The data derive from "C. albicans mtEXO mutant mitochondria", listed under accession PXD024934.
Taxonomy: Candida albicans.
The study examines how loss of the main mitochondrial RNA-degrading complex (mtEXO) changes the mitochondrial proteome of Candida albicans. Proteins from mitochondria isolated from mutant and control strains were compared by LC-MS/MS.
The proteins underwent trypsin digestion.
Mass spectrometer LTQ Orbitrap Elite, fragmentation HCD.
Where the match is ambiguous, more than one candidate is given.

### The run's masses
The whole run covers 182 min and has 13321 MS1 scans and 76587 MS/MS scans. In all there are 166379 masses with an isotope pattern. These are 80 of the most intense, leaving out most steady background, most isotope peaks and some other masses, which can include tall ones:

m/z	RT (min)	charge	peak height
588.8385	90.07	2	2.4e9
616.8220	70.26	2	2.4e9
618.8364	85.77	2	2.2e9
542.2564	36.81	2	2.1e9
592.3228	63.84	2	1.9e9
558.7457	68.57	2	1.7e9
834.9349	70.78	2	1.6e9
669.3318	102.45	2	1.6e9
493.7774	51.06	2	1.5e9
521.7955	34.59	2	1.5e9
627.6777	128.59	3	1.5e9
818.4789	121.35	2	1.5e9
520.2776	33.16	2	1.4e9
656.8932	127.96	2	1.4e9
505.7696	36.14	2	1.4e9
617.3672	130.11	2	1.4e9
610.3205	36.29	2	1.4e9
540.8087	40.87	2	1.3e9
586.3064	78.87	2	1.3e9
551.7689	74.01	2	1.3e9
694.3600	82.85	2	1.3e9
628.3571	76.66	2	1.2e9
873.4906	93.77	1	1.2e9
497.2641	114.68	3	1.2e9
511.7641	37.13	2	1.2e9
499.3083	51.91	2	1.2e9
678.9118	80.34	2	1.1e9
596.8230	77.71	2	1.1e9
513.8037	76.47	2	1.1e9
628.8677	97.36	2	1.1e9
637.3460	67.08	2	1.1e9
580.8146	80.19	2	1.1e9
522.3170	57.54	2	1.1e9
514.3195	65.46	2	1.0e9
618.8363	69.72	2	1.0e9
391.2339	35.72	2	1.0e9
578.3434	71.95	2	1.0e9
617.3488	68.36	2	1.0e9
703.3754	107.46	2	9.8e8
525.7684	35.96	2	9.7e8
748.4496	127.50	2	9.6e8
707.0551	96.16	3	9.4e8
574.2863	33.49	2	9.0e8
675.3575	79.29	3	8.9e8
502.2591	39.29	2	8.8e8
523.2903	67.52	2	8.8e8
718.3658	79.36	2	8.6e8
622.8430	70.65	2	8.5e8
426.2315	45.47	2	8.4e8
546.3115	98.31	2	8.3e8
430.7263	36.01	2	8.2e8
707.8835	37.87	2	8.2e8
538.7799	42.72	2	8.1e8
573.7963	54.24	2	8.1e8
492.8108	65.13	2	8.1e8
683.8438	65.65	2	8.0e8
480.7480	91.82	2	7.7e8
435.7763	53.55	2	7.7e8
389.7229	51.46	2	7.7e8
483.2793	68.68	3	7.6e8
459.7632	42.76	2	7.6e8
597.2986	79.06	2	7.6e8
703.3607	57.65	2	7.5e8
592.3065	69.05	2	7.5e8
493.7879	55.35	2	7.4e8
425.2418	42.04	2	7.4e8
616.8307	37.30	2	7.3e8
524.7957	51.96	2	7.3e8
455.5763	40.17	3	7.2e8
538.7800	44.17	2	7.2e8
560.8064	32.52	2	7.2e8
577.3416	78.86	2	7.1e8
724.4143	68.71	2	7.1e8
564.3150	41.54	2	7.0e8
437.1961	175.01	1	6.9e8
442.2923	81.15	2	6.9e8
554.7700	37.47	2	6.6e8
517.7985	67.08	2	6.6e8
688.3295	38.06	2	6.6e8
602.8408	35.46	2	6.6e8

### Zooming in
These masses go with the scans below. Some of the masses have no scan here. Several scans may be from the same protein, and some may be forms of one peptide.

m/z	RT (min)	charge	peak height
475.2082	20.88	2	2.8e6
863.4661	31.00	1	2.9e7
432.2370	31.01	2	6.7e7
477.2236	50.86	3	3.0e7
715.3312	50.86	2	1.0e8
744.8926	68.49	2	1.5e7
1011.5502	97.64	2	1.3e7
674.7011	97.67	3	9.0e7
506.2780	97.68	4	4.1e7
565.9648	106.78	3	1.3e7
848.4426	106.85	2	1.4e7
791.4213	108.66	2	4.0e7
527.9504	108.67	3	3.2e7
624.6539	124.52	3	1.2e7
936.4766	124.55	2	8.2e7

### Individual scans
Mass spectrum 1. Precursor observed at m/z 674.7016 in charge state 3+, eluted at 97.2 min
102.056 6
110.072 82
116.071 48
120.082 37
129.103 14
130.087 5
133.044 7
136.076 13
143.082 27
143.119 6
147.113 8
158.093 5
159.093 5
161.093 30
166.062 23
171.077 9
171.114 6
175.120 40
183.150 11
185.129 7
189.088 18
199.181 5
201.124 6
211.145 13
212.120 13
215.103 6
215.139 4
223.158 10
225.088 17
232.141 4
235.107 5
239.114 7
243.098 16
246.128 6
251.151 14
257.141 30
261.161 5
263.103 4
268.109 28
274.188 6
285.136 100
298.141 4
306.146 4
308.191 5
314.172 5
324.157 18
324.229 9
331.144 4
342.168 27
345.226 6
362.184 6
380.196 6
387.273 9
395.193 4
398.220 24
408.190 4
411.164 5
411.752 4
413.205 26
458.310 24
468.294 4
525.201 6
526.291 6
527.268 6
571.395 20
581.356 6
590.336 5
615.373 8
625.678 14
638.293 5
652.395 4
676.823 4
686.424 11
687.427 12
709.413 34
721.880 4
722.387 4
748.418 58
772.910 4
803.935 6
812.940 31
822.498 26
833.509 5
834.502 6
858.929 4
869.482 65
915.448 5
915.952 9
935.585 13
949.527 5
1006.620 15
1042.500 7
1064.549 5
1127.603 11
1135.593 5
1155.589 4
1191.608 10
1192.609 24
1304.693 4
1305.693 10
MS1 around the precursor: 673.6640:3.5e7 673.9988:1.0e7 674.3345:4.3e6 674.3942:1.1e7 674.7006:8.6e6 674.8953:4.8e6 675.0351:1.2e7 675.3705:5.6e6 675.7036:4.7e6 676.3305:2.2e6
Plausible peptides:
* FHLEPLLIAEEDRNVAR 90%
From: NADH dehydrogenase [ubiquinone] 1 alpha subcomplex subunit 13 (CAALFM_C108080CA, A0A1D8PE69)
Fragment ions: 102.056 immonium E | 110.072 immonium H | 120.082 immonium F | 158.093 y1-NH3 | 175.120 y1 | 257.141 a2 | 285.136 b2 | 308.191 y5²⁺ | 314.172 int(IAE) | 324.229 int(PLL) | 345.226 y3 | 362.184 int(HLE-H2O) | 380.196 int(HLE) | 398.220 b3 | 527.268 b4 | 615.373 y5 | 625.678 y16³⁺ | 748.418 y13²⁺ | 803.935 y14-H2O²⁺ | 812.940 y14²⁺ | 869.482 y15²⁺ | 1042.500 y9-NH3 | 1155.589 y10-NH3

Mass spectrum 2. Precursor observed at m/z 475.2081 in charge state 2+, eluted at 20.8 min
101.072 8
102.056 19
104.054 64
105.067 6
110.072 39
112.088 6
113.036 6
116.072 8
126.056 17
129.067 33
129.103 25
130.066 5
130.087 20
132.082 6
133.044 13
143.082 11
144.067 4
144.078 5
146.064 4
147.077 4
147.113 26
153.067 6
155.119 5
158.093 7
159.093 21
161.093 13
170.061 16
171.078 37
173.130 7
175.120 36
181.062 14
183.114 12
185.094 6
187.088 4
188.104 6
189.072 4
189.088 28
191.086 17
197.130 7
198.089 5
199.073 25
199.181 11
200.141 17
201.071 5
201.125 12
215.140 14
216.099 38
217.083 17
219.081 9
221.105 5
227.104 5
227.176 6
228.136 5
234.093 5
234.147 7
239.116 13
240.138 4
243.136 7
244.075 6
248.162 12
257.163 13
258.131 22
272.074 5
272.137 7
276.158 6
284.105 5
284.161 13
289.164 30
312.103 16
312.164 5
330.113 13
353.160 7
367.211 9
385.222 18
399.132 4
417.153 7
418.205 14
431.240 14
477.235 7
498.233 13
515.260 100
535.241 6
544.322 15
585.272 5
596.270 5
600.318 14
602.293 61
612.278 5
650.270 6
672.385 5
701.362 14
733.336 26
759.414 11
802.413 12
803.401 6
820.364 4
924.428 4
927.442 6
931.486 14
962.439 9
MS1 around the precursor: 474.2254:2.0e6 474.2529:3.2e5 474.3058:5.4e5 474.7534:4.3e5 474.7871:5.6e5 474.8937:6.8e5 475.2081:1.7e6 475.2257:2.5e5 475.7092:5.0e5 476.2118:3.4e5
Plausible peptides:
* ESMSPENR 99%
From: NADH dehydrogenase [ubiquinone] 1 alpha subcomplex subunit 13 (CAALFM_C108080CA, A0A1D8PE69)
Fragment ions: 102.056 a1 | 104.054 immonium M | 112.088 immonium R-NH3 | 158.093 y1-NH3 | 175.120 y1 | 189.088 a2 | 199.073 b2-H2O | 217.083 b2 | 258.131 y4²⁺ | 272.137 y2-NH3 | 289.164 y2 | 330.113 b3-H2O | 418.205 y3 | 498.233 y4-NH3 | 515.260 y4 | 585.272 y5-NH3 | 602.293 y5 | 733.336 y6 | 820.364 y7
Likely interfering peptide: TNIEC[+57.0215]TTSQHTK [z=3] - 147.113 y1 | 216.099 b2 | 248.162 y2 | 385.222 y3 | 600.318 y5 | 701.362 y6 | 802.413 y7 | 962.439 y8

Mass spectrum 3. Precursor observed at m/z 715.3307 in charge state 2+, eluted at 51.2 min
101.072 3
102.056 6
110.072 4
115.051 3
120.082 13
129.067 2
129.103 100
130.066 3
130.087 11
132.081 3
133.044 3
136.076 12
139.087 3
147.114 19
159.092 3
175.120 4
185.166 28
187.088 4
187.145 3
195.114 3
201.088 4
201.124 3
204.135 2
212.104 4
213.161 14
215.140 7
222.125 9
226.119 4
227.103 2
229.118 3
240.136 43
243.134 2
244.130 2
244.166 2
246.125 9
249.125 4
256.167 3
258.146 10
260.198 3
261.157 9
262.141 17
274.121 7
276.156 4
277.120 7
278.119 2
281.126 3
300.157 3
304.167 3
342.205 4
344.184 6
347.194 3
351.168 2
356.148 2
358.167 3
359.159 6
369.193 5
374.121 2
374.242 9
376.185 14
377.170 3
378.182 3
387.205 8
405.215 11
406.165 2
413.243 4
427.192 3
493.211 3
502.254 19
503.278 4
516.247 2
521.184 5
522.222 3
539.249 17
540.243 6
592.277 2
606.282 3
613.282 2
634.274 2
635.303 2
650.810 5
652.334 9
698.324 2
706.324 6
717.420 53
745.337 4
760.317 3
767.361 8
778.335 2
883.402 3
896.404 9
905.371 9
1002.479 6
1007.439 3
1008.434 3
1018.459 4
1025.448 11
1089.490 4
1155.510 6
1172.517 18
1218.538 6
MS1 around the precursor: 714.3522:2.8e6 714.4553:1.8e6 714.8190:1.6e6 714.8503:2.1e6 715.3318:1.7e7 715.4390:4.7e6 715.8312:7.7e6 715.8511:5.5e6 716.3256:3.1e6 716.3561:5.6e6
Plausible peptides:
* EKFEEDIYNDK 99%
From: NADH dehydrogenase [ubiquinone] 1 alpha subcomplex subunit 13 (CAALFM_C108080CA, A0A1D8PE69)
Fragment ions: 102.056 a1 | 120.082 immonium F | 129.103 y1-H2O | 130.087 y1-NH3 | 136.076 immonium Y | 147.114 y1 | 240.136 b2-H2O | 244.130 y2-H2O | 258.146 b2 | 262.141 y2 | 359.159 y3-NH3 | 374.121 int(EED) | 376.185 y3 | 387.205 b3-H2O | 405.215 b3 | 406.165 int(FEE) | 516.247 b4-H2O | 522.222 y4-NH3 | 539.249 y4 | 635.303 y5-NH3 | 650.810 y10²⁺ | 652.334 y5 | 706.324 prec-H2O²⁺ | 760.317 b6-H2O | 767.361 y6 | 778.335 b6 | 896.404 y7 | 1007.439 y8-H2O | 1008.434 y8-H2O 13C | 1025.448 y8 | 1172.517 y9
Likely interfering peptide: LVEALC[+57.0215]NEPEEK [z=2] - 213.161 b2 | 276.156 y2 | 342.205 b3 | 413.243 b4 | 502.254 y4 | 745.337 y6 | 905.371 y7 | 1018.459 y8 | 1089.490 y9 | 1218.538 y10

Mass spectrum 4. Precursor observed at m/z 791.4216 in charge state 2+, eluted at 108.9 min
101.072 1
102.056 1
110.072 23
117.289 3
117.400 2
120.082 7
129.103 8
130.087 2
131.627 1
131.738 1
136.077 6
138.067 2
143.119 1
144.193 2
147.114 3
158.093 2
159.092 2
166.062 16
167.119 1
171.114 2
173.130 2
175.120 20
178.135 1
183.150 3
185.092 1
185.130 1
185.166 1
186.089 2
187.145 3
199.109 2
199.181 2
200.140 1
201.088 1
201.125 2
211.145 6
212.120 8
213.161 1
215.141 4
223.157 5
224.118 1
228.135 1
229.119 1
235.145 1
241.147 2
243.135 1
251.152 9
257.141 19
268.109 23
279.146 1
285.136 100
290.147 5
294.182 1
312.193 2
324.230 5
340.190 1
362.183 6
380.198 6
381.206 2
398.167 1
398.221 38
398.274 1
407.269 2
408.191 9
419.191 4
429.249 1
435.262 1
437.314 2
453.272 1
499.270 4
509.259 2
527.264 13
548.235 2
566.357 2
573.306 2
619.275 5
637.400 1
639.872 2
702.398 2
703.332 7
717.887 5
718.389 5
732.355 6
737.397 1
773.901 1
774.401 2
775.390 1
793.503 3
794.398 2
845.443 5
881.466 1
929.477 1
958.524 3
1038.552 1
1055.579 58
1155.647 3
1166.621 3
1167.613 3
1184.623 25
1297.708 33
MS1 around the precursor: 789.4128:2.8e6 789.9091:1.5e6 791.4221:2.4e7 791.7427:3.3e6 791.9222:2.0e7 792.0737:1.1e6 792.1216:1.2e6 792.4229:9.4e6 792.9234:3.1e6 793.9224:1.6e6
Against scan 1, the neutral mass is about 440.25 Da lighter. Shared peaks include that scan's b2, b3, b4 and y1.
Plausible peptides:
* FHLEPLLIAEEDR 99%
From: NADH dehydrogenase [ubiquinone] 1 alpha subcomplex subunit 13 (CAALFM_C108080CA, A0A1D8PE69)
Fragment ions: 102.056 immonium E | 110.072 immonium H | 120.082 immonium F | 158.093 y1-NH3 | 175.120 y1 | 183.150 int(PL-CO) | 185.130 int(IA) | 201.088 int(AE) | 211.145 int(PL) | 215.141 int(LE-CO) | 223.157 int(HL-CO) | 243.135 int(LE) | 251.152 int(HL) | 257.141 a2 | 285.136 b2 | 290.147 y2 | 324.230 int(PLL) | 340.190 int(LEP) | 362.183 int(HLE-H2O) | 380.198 int(HLE) | 398.221 b3 | 419.191 y3 | 437.314 int(PLLI) | 453.272 int(LEPL) | 499.270 a4 | 509.259 b4-H2O | 527.264 b4 | 548.235 y4 | 619.275 y5 | 637.400 int(PLLIAE) | 717.887 y12²⁺ | 718.389 y12²⁺ 13C | 732.355 y6 | 737.397 b6 | 845.443 y7 | 958.524 y8 | 1038.552 y9-NH3 | 1055.579 y9 | 1166.621 y10-H2O | 1184.623 y10 | 1297.708 y11

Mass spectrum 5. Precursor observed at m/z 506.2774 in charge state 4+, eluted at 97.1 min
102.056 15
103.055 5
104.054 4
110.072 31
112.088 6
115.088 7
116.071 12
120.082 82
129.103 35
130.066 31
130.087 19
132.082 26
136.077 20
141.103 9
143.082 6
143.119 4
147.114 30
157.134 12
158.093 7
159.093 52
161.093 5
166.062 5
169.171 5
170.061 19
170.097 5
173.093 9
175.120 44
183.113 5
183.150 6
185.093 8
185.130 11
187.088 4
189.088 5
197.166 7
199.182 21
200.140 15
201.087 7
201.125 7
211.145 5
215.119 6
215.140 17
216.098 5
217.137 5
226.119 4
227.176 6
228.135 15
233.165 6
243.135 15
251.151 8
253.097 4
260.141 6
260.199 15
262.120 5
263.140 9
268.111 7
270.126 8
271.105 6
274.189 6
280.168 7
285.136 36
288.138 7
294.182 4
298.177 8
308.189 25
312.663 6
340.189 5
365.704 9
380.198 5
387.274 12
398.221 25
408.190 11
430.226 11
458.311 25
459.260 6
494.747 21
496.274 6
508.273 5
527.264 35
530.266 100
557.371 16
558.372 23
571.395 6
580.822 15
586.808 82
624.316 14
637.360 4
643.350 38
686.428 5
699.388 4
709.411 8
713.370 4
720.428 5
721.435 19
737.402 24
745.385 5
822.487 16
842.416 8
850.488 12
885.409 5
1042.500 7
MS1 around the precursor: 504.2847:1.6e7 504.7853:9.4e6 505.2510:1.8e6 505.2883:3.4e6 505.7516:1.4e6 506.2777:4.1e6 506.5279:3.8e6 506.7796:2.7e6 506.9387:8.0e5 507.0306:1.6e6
The same neutral mass as scan 1, at another charge and at about the same time. The peaks in common include that scan's b2, b3, b4, y1 and y5²⁺.
Plausible peptides:
* FHLEPLLIAEEDRNVAR 99%
From: NADH dehydrogenase [ubiquinone] 1 alpha subcomplex subunit 13 (CAALFM_C108080CA, A0A1D8PE69)
Fragment ions: 102.056 immonium E | 110.072 immonium H | 112.088 immonium R-NH3 | 120.082 immonium F | 157.134 int(IA-CO) | 158.093 y1-NH3 | 173.093 int(AE-CO) | 175.120 y1 | 183.150 int(PL-CO) | 185.130 int(IA) | 199.182 int(LL-CO) | 201.087 int(AE) | 211.145 int(PL) | 215.140 int(LE-CO) | 227.176 int(LL) | 243.135 int(LE) | 251.151 int(HL) | 285.136 b2 | 308.189 y5²⁺ | 312.663 b5²⁺ | 340.189 int(LEP) | 365.704 y6²⁺ | 380.198 int(HLE) | 398.221 b3 | 430.226 y7²⁺ | 494.747 y8²⁺ | 527.264 b4 | 530.266 y9²⁺ | 586.808 y10²⁺ | 624.316 b5 | 643.350 y11²⁺ | 709.411 a6 | 713.370 y6-NH3 | 737.402 b6 | 822.487 a7 | 842.416 y7-NH3 | 850.488 b7 | 1042.500 y9-NH3

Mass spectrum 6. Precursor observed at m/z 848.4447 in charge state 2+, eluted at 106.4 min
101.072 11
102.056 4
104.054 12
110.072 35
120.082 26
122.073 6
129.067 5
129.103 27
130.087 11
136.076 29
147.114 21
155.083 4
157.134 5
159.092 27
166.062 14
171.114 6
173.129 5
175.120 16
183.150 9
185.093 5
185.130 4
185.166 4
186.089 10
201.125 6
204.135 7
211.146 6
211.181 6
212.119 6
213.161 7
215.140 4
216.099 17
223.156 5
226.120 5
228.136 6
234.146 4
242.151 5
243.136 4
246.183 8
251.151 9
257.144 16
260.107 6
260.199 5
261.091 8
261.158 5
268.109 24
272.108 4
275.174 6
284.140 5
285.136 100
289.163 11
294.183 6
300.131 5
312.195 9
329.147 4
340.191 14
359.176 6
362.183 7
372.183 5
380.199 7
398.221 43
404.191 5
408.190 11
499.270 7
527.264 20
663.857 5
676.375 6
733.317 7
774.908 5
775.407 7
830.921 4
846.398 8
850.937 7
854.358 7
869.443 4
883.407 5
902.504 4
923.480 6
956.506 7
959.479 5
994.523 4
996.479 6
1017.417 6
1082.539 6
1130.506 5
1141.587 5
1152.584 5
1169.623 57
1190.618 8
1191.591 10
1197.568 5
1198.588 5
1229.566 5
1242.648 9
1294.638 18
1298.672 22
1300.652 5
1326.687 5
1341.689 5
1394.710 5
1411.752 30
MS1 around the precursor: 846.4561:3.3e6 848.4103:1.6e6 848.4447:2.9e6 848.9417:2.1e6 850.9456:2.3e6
Against scan 4, this peptide measures about 114.05 Da heavier. The peaks in common include scan 4's b2, b3 and b4. Shifted by that mass: scan 4's y1 to 289.163 (y2 here), y2 to 404.191 (y3 here), y5 to 733.317 (y6 here), y6 to 846.398 (y7 here), y7 to 959.479 (y8 here).
Plausible peptides:
* FHLEPLLIAEEDRN 99%
From: NADH dehydrogenase [ubiquinone] 1 alpha subcomplex subunit 13 (CAALFM_C108080CA, A0A1D8PE69)
Fragment ions: 102.056 immonium E | 110.072 immonium H | 120.082 immonium F | 257.144 a2 | 285.136 b2 | 289.163 y2 | 340.191 int(LEP) | 398.221 b3 | 404.191 y3 | 499.270 a4 | 527.264 b4 | 733.317 y6 | 774.908 y13²⁺ | 775.407 y13²⁺ 13C | 846.398 y7 | 959.479 y8 | 1169.623 y10 | 1298.672 y11 | 1411.752 y12

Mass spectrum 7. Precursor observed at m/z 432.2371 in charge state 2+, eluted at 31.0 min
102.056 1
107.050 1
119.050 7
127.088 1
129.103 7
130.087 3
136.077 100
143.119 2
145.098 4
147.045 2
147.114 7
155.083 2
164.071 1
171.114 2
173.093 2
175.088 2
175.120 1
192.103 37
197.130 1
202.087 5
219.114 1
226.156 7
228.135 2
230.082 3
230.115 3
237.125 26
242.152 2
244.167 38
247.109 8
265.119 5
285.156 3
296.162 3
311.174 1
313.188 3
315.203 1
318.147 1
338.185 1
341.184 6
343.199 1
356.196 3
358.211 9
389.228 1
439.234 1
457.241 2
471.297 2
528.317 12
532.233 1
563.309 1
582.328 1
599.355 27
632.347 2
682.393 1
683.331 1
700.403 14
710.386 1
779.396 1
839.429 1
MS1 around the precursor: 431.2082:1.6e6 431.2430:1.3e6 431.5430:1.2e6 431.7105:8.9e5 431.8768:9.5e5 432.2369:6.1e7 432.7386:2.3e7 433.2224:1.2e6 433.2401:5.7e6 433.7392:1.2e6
Plausible peptides:
* YTAGLNPK 99%
From: NADH dehydrogenase [ubiquinone] 1 alpha subcomplex subunit 13 (CAALFM_C108080CA, A0A1D8PE69)
Fragment ions: 129.103 y1-H2O | 130.087 y1-NH3 | 136.077 immonium Y | 143.119 int(GL-CO) | 145.098 int(TA-CO) | 147.114 y1 | 155.083 int(TA-H2O) | 171.114 int(GL) | 173.093 int(TA) | 226.156 y2-H2O | 228.135 int(LN) | 230.115 int(TAG) | 237.125 a2 | 242.152 int(AGL) | 244.167 y2 | 247.109 b2-H2O | 265.119 b2 | 285.156 int(GLN) | 318.147 b3-H2O | 341.184 y3-NH3 | 343.199 int(TAGL) | 356.196 int(AGLN) | 358.211 y3 | 471.297 y4 | 528.317 y5 | 582.328 y6-NH3 | 599.355 y6 | 682.393 y7-H2O | 700.403 y7

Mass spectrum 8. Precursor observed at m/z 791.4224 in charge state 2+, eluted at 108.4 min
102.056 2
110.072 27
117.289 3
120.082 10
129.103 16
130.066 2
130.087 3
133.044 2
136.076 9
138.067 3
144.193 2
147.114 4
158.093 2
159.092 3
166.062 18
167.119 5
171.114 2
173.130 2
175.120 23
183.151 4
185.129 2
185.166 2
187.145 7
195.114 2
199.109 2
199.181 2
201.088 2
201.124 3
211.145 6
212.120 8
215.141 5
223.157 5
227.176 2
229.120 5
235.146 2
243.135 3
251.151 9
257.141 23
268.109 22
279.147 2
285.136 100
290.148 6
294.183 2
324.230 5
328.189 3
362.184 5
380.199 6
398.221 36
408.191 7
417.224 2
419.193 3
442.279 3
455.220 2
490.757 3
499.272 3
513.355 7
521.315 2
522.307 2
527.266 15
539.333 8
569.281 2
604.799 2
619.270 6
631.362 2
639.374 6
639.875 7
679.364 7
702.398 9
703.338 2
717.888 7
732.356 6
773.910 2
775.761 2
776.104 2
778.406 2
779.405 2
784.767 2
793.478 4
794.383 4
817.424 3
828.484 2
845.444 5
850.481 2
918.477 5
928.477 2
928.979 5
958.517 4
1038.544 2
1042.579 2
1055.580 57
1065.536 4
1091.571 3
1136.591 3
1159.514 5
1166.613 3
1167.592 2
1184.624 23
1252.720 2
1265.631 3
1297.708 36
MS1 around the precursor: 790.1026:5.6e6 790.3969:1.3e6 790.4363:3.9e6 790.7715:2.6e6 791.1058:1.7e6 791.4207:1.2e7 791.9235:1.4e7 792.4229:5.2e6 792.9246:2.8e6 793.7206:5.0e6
The same precursor as scan 4. Shared peaks include scan 4's y5, y6, y7, y8, y9, y10, y11 and y12²⁺.
Plausible peptides:
* FHLEPLLIAEEDR 99%
From: NADH dehydrogenase [ubiquinone] 1 alpha subcomplex subunit 13 (CAALFM_C108080CA, A0A1D8PE69)
Fragment ions: 102.056 immonium E | 110.072 immonium H | 120.082 immonium F | 158.093 y1-NH3 | 175.120 y1 | 183.151 int(PL-CO) | 185.129 int(IA) | 199.181 int(LL-CO) | 201.088 int(AE) | 211.145 int(PL) | 215.141 int(LE-CO) | 223.157 int(HL-CO) | 227.176 int(LL) | 243.135 int(LE) | 251.151 int(HL) | 257.141 a2 | 285.136 b2 | 290.148 y2 | 324.230 int(PLL) | 398.221 b3 | 419.193 y3 | 499.272 a4 | 527.266 b4 | 619.270 y5 | 717.888 y12²⁺ | 732.356 y6 | 845.444 y7 | 850.481 b7 | 958.517 y8 | 1038.544 y9-NH3 | 1055.580 y9 | 1166.613 y10-H2O | 1167.592 y10-NH3 | 1184.624 y10 | 1297.708 y11

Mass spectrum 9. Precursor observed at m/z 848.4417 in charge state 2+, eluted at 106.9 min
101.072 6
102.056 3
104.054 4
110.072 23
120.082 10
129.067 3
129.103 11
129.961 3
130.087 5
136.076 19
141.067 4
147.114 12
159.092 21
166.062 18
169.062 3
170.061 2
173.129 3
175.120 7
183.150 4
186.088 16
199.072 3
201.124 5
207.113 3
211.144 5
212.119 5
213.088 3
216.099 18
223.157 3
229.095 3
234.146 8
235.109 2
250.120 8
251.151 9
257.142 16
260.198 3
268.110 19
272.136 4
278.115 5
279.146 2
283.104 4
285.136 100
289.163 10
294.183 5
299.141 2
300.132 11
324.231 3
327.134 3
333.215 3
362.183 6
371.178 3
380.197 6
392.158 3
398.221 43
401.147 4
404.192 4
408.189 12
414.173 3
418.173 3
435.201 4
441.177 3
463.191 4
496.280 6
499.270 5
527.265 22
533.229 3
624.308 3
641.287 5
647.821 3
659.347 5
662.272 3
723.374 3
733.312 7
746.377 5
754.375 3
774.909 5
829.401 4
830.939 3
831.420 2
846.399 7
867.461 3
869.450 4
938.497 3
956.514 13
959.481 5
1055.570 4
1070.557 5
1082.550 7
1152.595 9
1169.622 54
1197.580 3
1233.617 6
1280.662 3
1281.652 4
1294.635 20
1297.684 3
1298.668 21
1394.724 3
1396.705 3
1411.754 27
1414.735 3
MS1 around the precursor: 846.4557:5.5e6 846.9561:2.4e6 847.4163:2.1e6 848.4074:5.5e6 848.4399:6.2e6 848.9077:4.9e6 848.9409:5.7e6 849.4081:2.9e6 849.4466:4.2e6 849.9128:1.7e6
Same precursor as scan 6. Shared peaks include scan 6's y3, y6, y7, y8, y10, y11, y12 and y13²⁺.
Plausible peptides:
* FHLEPLLIAEEDRN 99%
From: NADH dehydrogenase [ubiquinone] 1 alpha subcomplex subunit 13 (CAALFM_C108080CA, A0A1D8PE69)
Fragment ions: 102.056 immonium E | 110.072 immonium H | 120.082 immonium F | 183.150 int(PL-CO) | 211.144 int(PL) | 223.157 int(HL-CO) | 251.151 int(HL) | 257.142 a2 | 272.136 y2-NH3 | 285.136 b2 | 289.163 y2 | 324.231 int(PLL) | 362.183 int(HLE-H2O) | 380.197 int(HLE) | 398.221 b3 | 404.192 y3 | 499.270 a4 | 527.265 b4 | 533.229 y4 | 662.272 y5 | 733.312 y6 | 774.909 y13²⁺ | 846.399 y7 | 959.481 y8 | 1152.595 y10-NH3 | 1169.622 y10 | 1280.662 y11-H2O | 1281.652 y11-NH3 | 1298.668 y11 | 1394.724 y12-NH3 | 1411.754 y12

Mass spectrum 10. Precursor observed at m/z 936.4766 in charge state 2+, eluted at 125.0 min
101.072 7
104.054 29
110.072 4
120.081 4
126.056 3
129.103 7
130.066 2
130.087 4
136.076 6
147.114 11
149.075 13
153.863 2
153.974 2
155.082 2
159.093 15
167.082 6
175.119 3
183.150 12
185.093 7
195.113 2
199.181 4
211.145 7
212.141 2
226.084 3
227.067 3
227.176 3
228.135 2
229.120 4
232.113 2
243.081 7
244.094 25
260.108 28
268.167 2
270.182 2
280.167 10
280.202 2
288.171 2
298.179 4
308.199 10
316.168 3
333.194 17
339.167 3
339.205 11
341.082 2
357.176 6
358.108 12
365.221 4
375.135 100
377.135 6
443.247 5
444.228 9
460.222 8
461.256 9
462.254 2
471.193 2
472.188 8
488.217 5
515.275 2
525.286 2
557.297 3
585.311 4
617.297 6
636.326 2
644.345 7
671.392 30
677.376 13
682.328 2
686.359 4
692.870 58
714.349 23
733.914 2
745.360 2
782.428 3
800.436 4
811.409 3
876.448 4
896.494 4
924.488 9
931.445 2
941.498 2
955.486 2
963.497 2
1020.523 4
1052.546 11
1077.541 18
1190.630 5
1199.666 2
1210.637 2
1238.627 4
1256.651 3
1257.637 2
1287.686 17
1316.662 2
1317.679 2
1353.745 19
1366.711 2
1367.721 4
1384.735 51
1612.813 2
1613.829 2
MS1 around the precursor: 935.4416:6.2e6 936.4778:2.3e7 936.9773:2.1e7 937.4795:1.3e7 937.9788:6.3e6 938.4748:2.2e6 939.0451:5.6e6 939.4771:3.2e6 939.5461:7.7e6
Plausible peptides:
* MQDLPPIGGYEPIQWK 99%
From: NADH dehydrogenase [ubiquinone] 1 alpha subcomplex subunit 13 (CAALFM_C108080CA, A0A1D8PE69)
Fragment ions: 101.072 immonium Q | 104.054 immonium M | 129.103 y1-H2O | 130.087 y1-NH3 | 136.076 immonium Y | 147.114 y1 | 159.093 immonium W | 183.150 int(LP-CO) | 195.113 int(PP) | 211.145 int(LP) | 228.135 int(IGG) | 229.120 int(DL) | 232.113 a2 | 243.081 b2-NH3 | 244.094 int(QD) | 260.108 b2 | 268.167 int(PIG) | 308.199 int(LPP) | 316.168 y2-NH3 | 333.194 y2 | 339.205 int(PIQ) | 357.176 int(QDL) | 358.108 b3-NH3 | 365.221 int(PPIG) | 375.135 b3 | 444.228 y3-NH3 | 460.222 a4 | 461.256 y3 | 471.193 b4-NH3 | 488.217 b4 | 525.286 int(PIQW) | 585.311 int(PPIGGY) | 617.297 int(PIGGYE) | 644.345 y11²⁺ | 671.392 y5 | 682.328 b6 | 692.870 y12²⁺ | 782.428 y6-H2O | 800.436 y6 | 963.497 y7 | 1020.523 y8 | 1077.541 y9 | 1190.630 y10 | 1287.686 y11 | 1366.711 y12-H2O | 1367.721 y12-NH3 | 1384.735 y12

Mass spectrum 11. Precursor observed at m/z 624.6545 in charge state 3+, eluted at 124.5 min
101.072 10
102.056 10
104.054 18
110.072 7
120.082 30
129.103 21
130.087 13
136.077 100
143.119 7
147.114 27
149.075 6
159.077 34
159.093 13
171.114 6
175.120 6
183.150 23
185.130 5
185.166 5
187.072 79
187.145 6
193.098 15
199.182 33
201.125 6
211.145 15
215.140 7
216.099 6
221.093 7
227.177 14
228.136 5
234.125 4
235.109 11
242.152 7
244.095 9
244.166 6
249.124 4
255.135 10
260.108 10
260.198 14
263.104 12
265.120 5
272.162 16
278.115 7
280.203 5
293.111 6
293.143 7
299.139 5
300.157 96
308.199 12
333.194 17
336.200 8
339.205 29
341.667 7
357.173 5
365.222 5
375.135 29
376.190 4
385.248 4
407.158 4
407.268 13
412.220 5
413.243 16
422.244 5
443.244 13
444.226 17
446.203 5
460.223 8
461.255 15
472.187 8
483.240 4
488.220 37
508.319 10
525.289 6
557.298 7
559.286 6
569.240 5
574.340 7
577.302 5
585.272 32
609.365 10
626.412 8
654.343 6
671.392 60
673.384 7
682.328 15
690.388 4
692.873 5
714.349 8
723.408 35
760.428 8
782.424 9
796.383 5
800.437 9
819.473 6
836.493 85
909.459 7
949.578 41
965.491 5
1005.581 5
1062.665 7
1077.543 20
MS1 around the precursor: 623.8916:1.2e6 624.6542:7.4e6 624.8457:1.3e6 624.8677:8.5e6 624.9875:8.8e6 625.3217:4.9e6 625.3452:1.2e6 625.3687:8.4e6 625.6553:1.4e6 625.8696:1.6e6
Same neutral mass as scan 10, at another charge and at about the same time. Recurring here: scan 10's b6, y1, y2, y3, y5, y6, y9 and y12²⁺.
Plausible peptides:
* MQDLPPIGGYEPIQWK 99%
From: NADH dehydrogenase [ubiquinone] 1 alpha subcomplex subunit 13 (CAALFM_C108080CA, A0A1D8PE69)
Fragment ions: 101.072 immonium Q | 102.056 immonium E | 104.054 immonium M | 129.103 y1-H2O | 130.087 y1-NH3 | 136.077 immonium Y | 147.114 y1 | 159.093 immonium W | 228.136 int(IGG) | 260.108 b2 | 278.115 int(GGY) | 308.199 int(LPP) | 333.194 y2 | 336.200 y5²⁺ | 339.205 int(PIQ) | 365.222 int(PPIG) | 375.135 b3 | 407.158 int(GGYE) | 422.244 int(PPIGG) | 443.244 y3-H2O | 444.226 y3-NH3 | 460.223 a4 | 461.255 y3 | 488.220 b4 | 525.289 int(PIQW) | 574.340 y4 | 585.272 b5 | 671.392 y5 | 682.328 b6 | 692.873 y12²⁺ | 782.424 y6-H2O | 800.437 y6 | 909.459 b9 | 1077.543 y9
Likely interfering peptide: DALILNTTFLK [z=2] - 187.072 b2 | 260.198 y2 | 300.157 b3 | 407.268 y3 | 413.243 b4 | 508.319 y4 | 609.365 y5 | 723.408 y6 | 836.493 y7 | 949.578 y8 | 1062.665 y9

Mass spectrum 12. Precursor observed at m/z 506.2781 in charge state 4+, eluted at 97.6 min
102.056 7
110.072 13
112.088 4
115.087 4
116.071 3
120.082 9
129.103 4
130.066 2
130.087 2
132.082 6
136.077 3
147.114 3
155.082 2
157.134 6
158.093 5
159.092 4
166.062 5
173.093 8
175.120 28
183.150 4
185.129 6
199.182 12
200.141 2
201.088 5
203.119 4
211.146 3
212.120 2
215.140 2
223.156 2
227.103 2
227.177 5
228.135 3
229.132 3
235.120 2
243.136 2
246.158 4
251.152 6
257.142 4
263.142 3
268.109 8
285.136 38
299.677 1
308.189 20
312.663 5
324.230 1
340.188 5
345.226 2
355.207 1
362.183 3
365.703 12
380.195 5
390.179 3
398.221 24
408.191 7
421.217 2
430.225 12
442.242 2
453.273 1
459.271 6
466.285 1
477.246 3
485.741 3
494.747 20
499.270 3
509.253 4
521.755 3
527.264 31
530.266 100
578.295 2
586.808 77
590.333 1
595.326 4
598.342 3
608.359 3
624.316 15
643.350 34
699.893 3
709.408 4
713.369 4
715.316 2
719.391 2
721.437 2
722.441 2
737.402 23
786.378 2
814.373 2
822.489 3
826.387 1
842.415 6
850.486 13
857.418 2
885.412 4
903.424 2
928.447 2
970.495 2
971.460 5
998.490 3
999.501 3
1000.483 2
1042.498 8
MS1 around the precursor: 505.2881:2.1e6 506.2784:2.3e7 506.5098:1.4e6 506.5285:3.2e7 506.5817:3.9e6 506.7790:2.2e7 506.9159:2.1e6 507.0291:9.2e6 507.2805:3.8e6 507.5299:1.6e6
Same neutral mass as scan 1, at another charge and at about the same time. The peaks in common include scan 1's b2, b3, b4, y1, y3 and y5²⁺.
Plausible peptides:
* FHLEPLLIAEEDRNVAR 99%
From: NADH dehydrogenase [ubiquinone] 1 alpha subcomplex subunit 13 (CAALFM_C108080CA, A0A1D8PE69)
Fragment ions: 102.056 immonium E | 110.072 immonium H | 112.088 immonium R-NH3 | 120.082 immonium F | 157.134 int(IA-CO) | 158.093 y1-NH3 | 173.093 int(AE-CO) | 175.120 y1 | 183.150 int(PL-CO) | 185.129 int(IA) | 199.182 int(LL-CO) | 201.088 int(AE) | 211.146 int(PL) | 215.140 int(LE-CO) | 223.156 int(HL-CO) | 227.103 int(EP) | 227.177 int(LL) | 229.132 y2-NH3 | 243.136 int(LE) | 246.158 y2 | 251.152 int(HL) | 257.142 a2 | 285.136 b2 | 299.677 y5-NH3²⁺ | 308.189 y5²⁺ | 312.663 b5²⁺ | 324.230 int(PLL) | 340.188 int(LEP) | 345.226 y3 | 362.183 int(HLE-H2O) | 365.703 y6²⁺ | 380.195 int(HLE) | 398.221 b3 | 421.217 y7-H2O²⁺ | 430.225 y7²⁺ | 442.242 y4-NH3 | 453.273 int(LEPL) | 459.271 y4 | 477.246 int(HLEP) | 485.741 y8-H2O²⁺ | 494.747 y8²⁺ | 499.270 a4 | 509.253 b4-H2O | 521.755 y9-NH3²⁺ | 527.264 b4 | 530.266 y9²⁺ | 578.295 y10-NH3²⁺ | 586.808 y10²⁺ | 598.342 y5-NH3 | 624.316 b5 | 643.350 y11²⁺ | 699.893 y12²⁺ | 709.408 a6 | 713.369 y6-NH3 | 719.391 b6-H2O | 737.402 b6 | 822.489 a7 | 842.415 y7-NH3 | 850.486 b7 | 971.460 y8-NH3 | 1042.498 y9-NH3

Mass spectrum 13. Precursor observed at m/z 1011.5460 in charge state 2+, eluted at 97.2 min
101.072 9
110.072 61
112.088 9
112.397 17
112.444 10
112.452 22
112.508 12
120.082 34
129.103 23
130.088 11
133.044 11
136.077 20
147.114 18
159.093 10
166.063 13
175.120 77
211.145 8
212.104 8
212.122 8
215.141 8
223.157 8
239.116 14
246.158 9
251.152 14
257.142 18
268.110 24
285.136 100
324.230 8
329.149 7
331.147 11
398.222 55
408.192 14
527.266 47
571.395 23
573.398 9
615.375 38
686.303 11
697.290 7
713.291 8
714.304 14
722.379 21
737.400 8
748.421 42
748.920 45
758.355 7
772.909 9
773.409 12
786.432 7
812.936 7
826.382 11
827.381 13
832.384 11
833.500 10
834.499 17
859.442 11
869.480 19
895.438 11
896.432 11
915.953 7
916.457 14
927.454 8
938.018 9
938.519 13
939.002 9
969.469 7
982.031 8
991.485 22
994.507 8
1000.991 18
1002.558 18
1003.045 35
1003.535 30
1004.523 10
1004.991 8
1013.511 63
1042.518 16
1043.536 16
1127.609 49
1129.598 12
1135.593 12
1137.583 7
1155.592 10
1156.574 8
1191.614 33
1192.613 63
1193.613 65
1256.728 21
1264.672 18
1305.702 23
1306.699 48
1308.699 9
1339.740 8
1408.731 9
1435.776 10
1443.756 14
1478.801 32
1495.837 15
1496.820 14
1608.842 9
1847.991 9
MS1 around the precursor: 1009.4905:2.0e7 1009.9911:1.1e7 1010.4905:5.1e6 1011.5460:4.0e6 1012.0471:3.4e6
Same neutral mass as scan 5, in a different charge state and at about the same time. Recurring here: that scan's b2, b3, b4, b6 and y1.
Plausible peptides:
* FHLEPLLIAEEDRNVAR 99%
From: NADH dehydrogenase [ubiquinone] 1 alpha subcomplex subunit 13 (CAALFM_C108080CA, A0A1D8PE69)
Fragment ions: 110.072 immonium H | 112.088 immonium R-NH3 | 120.082 immonium F | 175.120 y1 | 246.158 y2 | 257.142 a2 | 285.136 b2 | 324.230 int(PLL) | 398.222 b3 | 527.266 b4 | 615.375 y5 | 737.400 b6 | 748.421 y13²⁺ | 748.920 y13²⁺ 13C | 773.409 b13-H2O²⁺ | 812.936 y14²⁺ | 859.442 y7 | 869.480 y15²⁺ | 938.018 y16²⁺ | 938.519 y16²⁺ 13C | 1002.558 prec-H2O²⁺ | 1003.045 prec-NH3²⁺ | 1155.592 y10-NH3 | 1478.801 y13-NH3 | 1495.837 y13 | 1847.991 b16

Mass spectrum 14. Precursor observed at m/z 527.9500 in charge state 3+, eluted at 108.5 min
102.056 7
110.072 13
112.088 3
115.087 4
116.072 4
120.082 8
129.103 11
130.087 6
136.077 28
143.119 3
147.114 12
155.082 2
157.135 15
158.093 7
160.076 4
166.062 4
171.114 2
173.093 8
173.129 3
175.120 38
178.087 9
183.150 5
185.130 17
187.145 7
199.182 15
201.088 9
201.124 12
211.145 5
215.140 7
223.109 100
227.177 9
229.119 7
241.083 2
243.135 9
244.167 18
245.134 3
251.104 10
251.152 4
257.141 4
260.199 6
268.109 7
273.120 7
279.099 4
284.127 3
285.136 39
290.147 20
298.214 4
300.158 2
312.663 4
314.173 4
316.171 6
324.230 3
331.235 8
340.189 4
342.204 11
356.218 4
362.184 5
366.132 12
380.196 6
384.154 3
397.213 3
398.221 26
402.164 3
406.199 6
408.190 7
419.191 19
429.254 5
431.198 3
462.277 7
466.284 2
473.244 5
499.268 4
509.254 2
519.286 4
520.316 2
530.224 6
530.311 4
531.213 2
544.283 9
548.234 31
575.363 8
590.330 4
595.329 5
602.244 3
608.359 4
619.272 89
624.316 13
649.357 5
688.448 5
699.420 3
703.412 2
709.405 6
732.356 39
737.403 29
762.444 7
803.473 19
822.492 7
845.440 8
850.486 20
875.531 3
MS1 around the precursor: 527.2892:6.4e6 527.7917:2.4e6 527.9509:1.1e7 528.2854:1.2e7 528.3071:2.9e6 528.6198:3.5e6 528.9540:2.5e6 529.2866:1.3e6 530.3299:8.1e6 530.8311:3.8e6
Same neutral mass as scan 4, in a different charge state and at about the same time. Recurring here: that scan's b6, y1, y2, y3, y4, y5, y6 and y7.
Plausible peptides:
* FHLEPLLIAEEDR 99%
From: NADH dehydrogenase [ubiquinone] 1 alpha subcomplex subunit 13 (CAALFM_C108080CA, A0A1D8PE69)
Fragment ions: 102.056 immonium E | 110.072 immonium H | 112.088 immonium R-NH3 | 120.082 immonium F | 157.135 int(IA-CO) | 158.093 y1-NH3 | 173.093 int(AE-CO) | 175.120 y1 | 183.150 int(PL-CO) | 185.130 int(IA) | 199.182 int(LL-CO) | 201.088 int(AE) | 211.145 int(PL) | 215.140 int(LE-CO) | 227.177 int(LL) | 243.135 int(LE) | 251.152 int(HL) | 257.141 a2 | 273.120 y2-NH3 | 285.136 b2 | 290.147 y2 | 298.214 int(LIA) | 312.663 b5²⁺ | 314.173 int(IAE) | 324.230 int(PLL) | 340.189 int(LEP) | 362.184 int(HLE-H2O) | 380.196 int(HLE) | 398.221 b3 | 402.164 y3-NH3 | 419.191 y3 | 509.254 b4-H2O | 519.286 y9-H2O²⁺ | 530.224 y4-H2O | 548.234 y4 | 602.244 y5-NH3 | 619.272 y5 | 624.316 b5 | 649.357 y11²⁺ | 709.405 a6 | 732.356 y6 | 737.403 b6 | 822.492 a7 | 845.440 y7 | 850.486 b7

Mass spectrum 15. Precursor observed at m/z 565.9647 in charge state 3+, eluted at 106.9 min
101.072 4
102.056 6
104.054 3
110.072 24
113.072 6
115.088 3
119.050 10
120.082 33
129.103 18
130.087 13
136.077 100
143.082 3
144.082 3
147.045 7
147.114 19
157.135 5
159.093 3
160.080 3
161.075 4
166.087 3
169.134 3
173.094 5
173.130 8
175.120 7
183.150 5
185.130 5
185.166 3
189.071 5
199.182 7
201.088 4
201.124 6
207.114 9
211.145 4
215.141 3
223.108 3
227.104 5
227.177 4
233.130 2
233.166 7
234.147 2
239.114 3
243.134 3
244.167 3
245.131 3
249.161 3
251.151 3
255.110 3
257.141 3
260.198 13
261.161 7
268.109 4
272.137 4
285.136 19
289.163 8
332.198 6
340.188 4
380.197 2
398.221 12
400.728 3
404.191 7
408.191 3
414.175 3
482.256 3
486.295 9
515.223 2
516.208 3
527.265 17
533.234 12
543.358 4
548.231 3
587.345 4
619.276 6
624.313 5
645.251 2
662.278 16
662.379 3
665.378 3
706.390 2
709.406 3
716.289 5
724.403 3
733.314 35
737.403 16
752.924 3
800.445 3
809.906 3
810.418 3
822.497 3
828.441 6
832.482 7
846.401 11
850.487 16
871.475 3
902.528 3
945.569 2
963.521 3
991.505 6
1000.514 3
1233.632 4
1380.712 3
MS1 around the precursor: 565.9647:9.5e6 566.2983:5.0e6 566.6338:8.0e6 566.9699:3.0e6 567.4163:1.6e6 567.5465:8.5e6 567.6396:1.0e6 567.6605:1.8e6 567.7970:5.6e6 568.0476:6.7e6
The same neutral mass as scan 6, in a different charge state. Recurring here: scan 6's b2, b3, b4, y2, y3, y6 and y7.
Plausible peptides:
* FHLEPLLIAEEDRN 99%
From: NADH dehydrogenase [ubiquinone] 1 alpha subcomplex subunit 13 (CAALFM_C108080CA, A0A1D8PE69)
Fragment ions: 102.056 immonium E | 110.072 immonium H | 120.082 immonium F | 257.141 a2 | 272.137 y2-NH3 | 285.136 b2 | 289.163 y2 | 340.188 int(LEP) | 380.197 int(HLE) | 398.221 b3 | 404.191 y3 | 515.223 y4-H2O | 516.208 y4-NH3 | 527.265 b4 | 533.234 y4 | 624.313 b5 | 645.251 y5-NH3 | 662.278 y5 | 709.406 a6 | 716.289 y6-NH3 | 733.314 y6 | 737.403 b6 | 822.497 a7 | 832.482 b7-H2O | 846.401 y7 | 850.487 b7 | 945.569 b8-H2O

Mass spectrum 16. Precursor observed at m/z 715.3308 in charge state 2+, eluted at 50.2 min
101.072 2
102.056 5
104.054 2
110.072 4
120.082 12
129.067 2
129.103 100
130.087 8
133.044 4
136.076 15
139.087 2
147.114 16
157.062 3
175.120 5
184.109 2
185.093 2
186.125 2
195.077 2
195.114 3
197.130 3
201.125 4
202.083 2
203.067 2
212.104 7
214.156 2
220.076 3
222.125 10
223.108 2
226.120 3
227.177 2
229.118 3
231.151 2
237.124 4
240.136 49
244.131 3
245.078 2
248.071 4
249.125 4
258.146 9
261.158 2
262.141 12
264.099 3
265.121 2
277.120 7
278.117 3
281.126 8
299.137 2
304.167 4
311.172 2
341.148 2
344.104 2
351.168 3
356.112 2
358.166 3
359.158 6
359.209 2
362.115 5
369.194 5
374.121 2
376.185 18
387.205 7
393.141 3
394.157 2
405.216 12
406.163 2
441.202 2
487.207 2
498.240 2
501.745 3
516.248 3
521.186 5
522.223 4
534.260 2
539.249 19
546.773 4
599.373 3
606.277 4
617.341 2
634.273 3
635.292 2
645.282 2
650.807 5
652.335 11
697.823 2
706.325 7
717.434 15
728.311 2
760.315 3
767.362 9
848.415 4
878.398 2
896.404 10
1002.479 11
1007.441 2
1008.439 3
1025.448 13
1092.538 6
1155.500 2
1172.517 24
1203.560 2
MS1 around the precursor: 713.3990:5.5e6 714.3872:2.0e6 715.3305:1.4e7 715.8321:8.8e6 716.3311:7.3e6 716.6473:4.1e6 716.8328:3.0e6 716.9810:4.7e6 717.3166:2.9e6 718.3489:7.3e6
The same precursor as scan 3. Shared peaks include scan 3's y3, y4, y5, y6, y7, y8, y9 and y10²⁺.
Plausible peptides:
* EKFEEDIYNDK 99%
From: NADH dehydrogenase [ubiquinone] 1 alpha subcomplex subunit 13 (CAALFM_C108080CA, A0A1D8PE69)
Fragment ions: 102.056 a1 | 120.082 immonium F | 129.103 y1-H2O | 130.087 y1-NH3 | 136.076 immonium Y | 147.114 y1 | 201.125 int(DI-CO) | 229.118 int(DI) | 240.136 b2-H2O | 244.131 y2-H2O | 245.078 int(ED) | 249.125 int(FE-CO) | 258.146 b2 | 262.141 y2 | 277.120 int(FE) | 278.117 int(YN) | 356.112 int(EED-H2O) | 358.166 int(EDI) | 359.158 y3-NH3 | 374.121 int(EED) | 376.185 y3 | 387.205 b3-H2O | 393.141 int(YND) | 405.216 b3 | 406.163 int(FEE) | 487.207 int(EEDI) | 516.248 b4-H2O | 522.223 y4-NH3 | 534.260 b4 | 539.249 y4 | 650.807 y10²⁺ | 652.335 y5 | 706.325 prec-H2O²⁺ | 760.315 b6-H2O | 767.362 y6 | 878.398 y7-H2O | 896.404 y7 | 1007.441 y8-H2O | 1008.439 y8-H2O 13C | 1025.448 y8 | 1155.500 y9-NH3 | 1172.517 y9

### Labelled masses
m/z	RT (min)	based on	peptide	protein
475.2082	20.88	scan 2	ESMSPENR	NADH dehydrogenase [ubiquinone] 1 alpha subcomplex subunit 13 (A0A1D8PE69)
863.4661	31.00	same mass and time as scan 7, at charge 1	YTAGLNPK	NADH dehydrogenase [ubiquinone] 1 alpha subcomplex subunit 13 (A0A1D8PE69)
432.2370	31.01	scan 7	YTAGLNPK	NADH dehydrogenase [ubiquinone] 1 alpha subcomplex subunit 13 (A0A1D8PE69)
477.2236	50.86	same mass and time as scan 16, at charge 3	EKFEEDIYNDK	NADH dehydrogenase [ubiquinone] 1 alpha subcomplex subunit 13 (A0A1D8PE69)
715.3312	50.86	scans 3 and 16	EKFEEDIYNDK	NADH dehydrogenase [ubiquinone] 1 alpha subcomplex subunit 13 (A0A1D8PE69)
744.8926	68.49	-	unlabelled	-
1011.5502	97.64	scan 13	FHLEPLLIAEEDRNVAR	NADH dehydrogenase [ubiquinone] 1 alpha subcomplex subunit 13 (A0A1D8PE69)
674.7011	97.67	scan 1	FHLEPLLIAEEDRNVAR	NADH dehydrogenase [ubiquinone] 1 alpha subcomplex subunit 13 (A0A1D8PE69)
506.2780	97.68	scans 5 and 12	FHLEPLLIAEEDRNVAR	NADH dehydrogenase [ubiquinone] 1 alpha subcomplex subunit 13 (A0A1D8PE69)
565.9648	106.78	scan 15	FHLEPLLIAEEDRN	NADH dehydrogenase [ubiquinone] 1 alpha subcomplex subunit 13 (A0A1D8PE69)
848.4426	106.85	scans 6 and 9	FHLEPLLIAEEDRN	NADH dehydrogenase [ubiquinone] 1 alpha subcomplex subunit 13 (A0A1D8PE69)
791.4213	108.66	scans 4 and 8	FHLEPLLIAEEDR	NADH dehydrogenase [ubiquinone] 1 alpha subcomplex subunit 13 (A0A1D8PE69)
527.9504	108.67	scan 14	FHLEPLLIAEEDR	NADH dehydrogenase [ubiquinone] 1 alpha subcomplex subunit 13 (A0A1D8PE69)
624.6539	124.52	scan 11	MQDLPPIGGYEPIQWK	NADH dehydrogenase [ubiquinone] 1 alpha subcomplex subunit 13 (A0A1D8PE69)
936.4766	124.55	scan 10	MQDLPPIGGYEPIQWK	NADH dehydrogenase [ubiquinone] 1 alpha subcomplex subunit 13 (A0A1D8PE69)

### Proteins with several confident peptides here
- Scans 1, 2, 3, 4, 5, 6, 7, 8, 9, 10, 11, 12, 13, 14, 15 and 16: 7 peptides of NADH dehydrogenase [ubiquinone] 1 alpha subcomplex subunit 13 (CAALFM_C108080CA, A0A1D8PE69). These scans cover residues 1-16, 63-79, 93-111 and 119-126 of its 128 residues.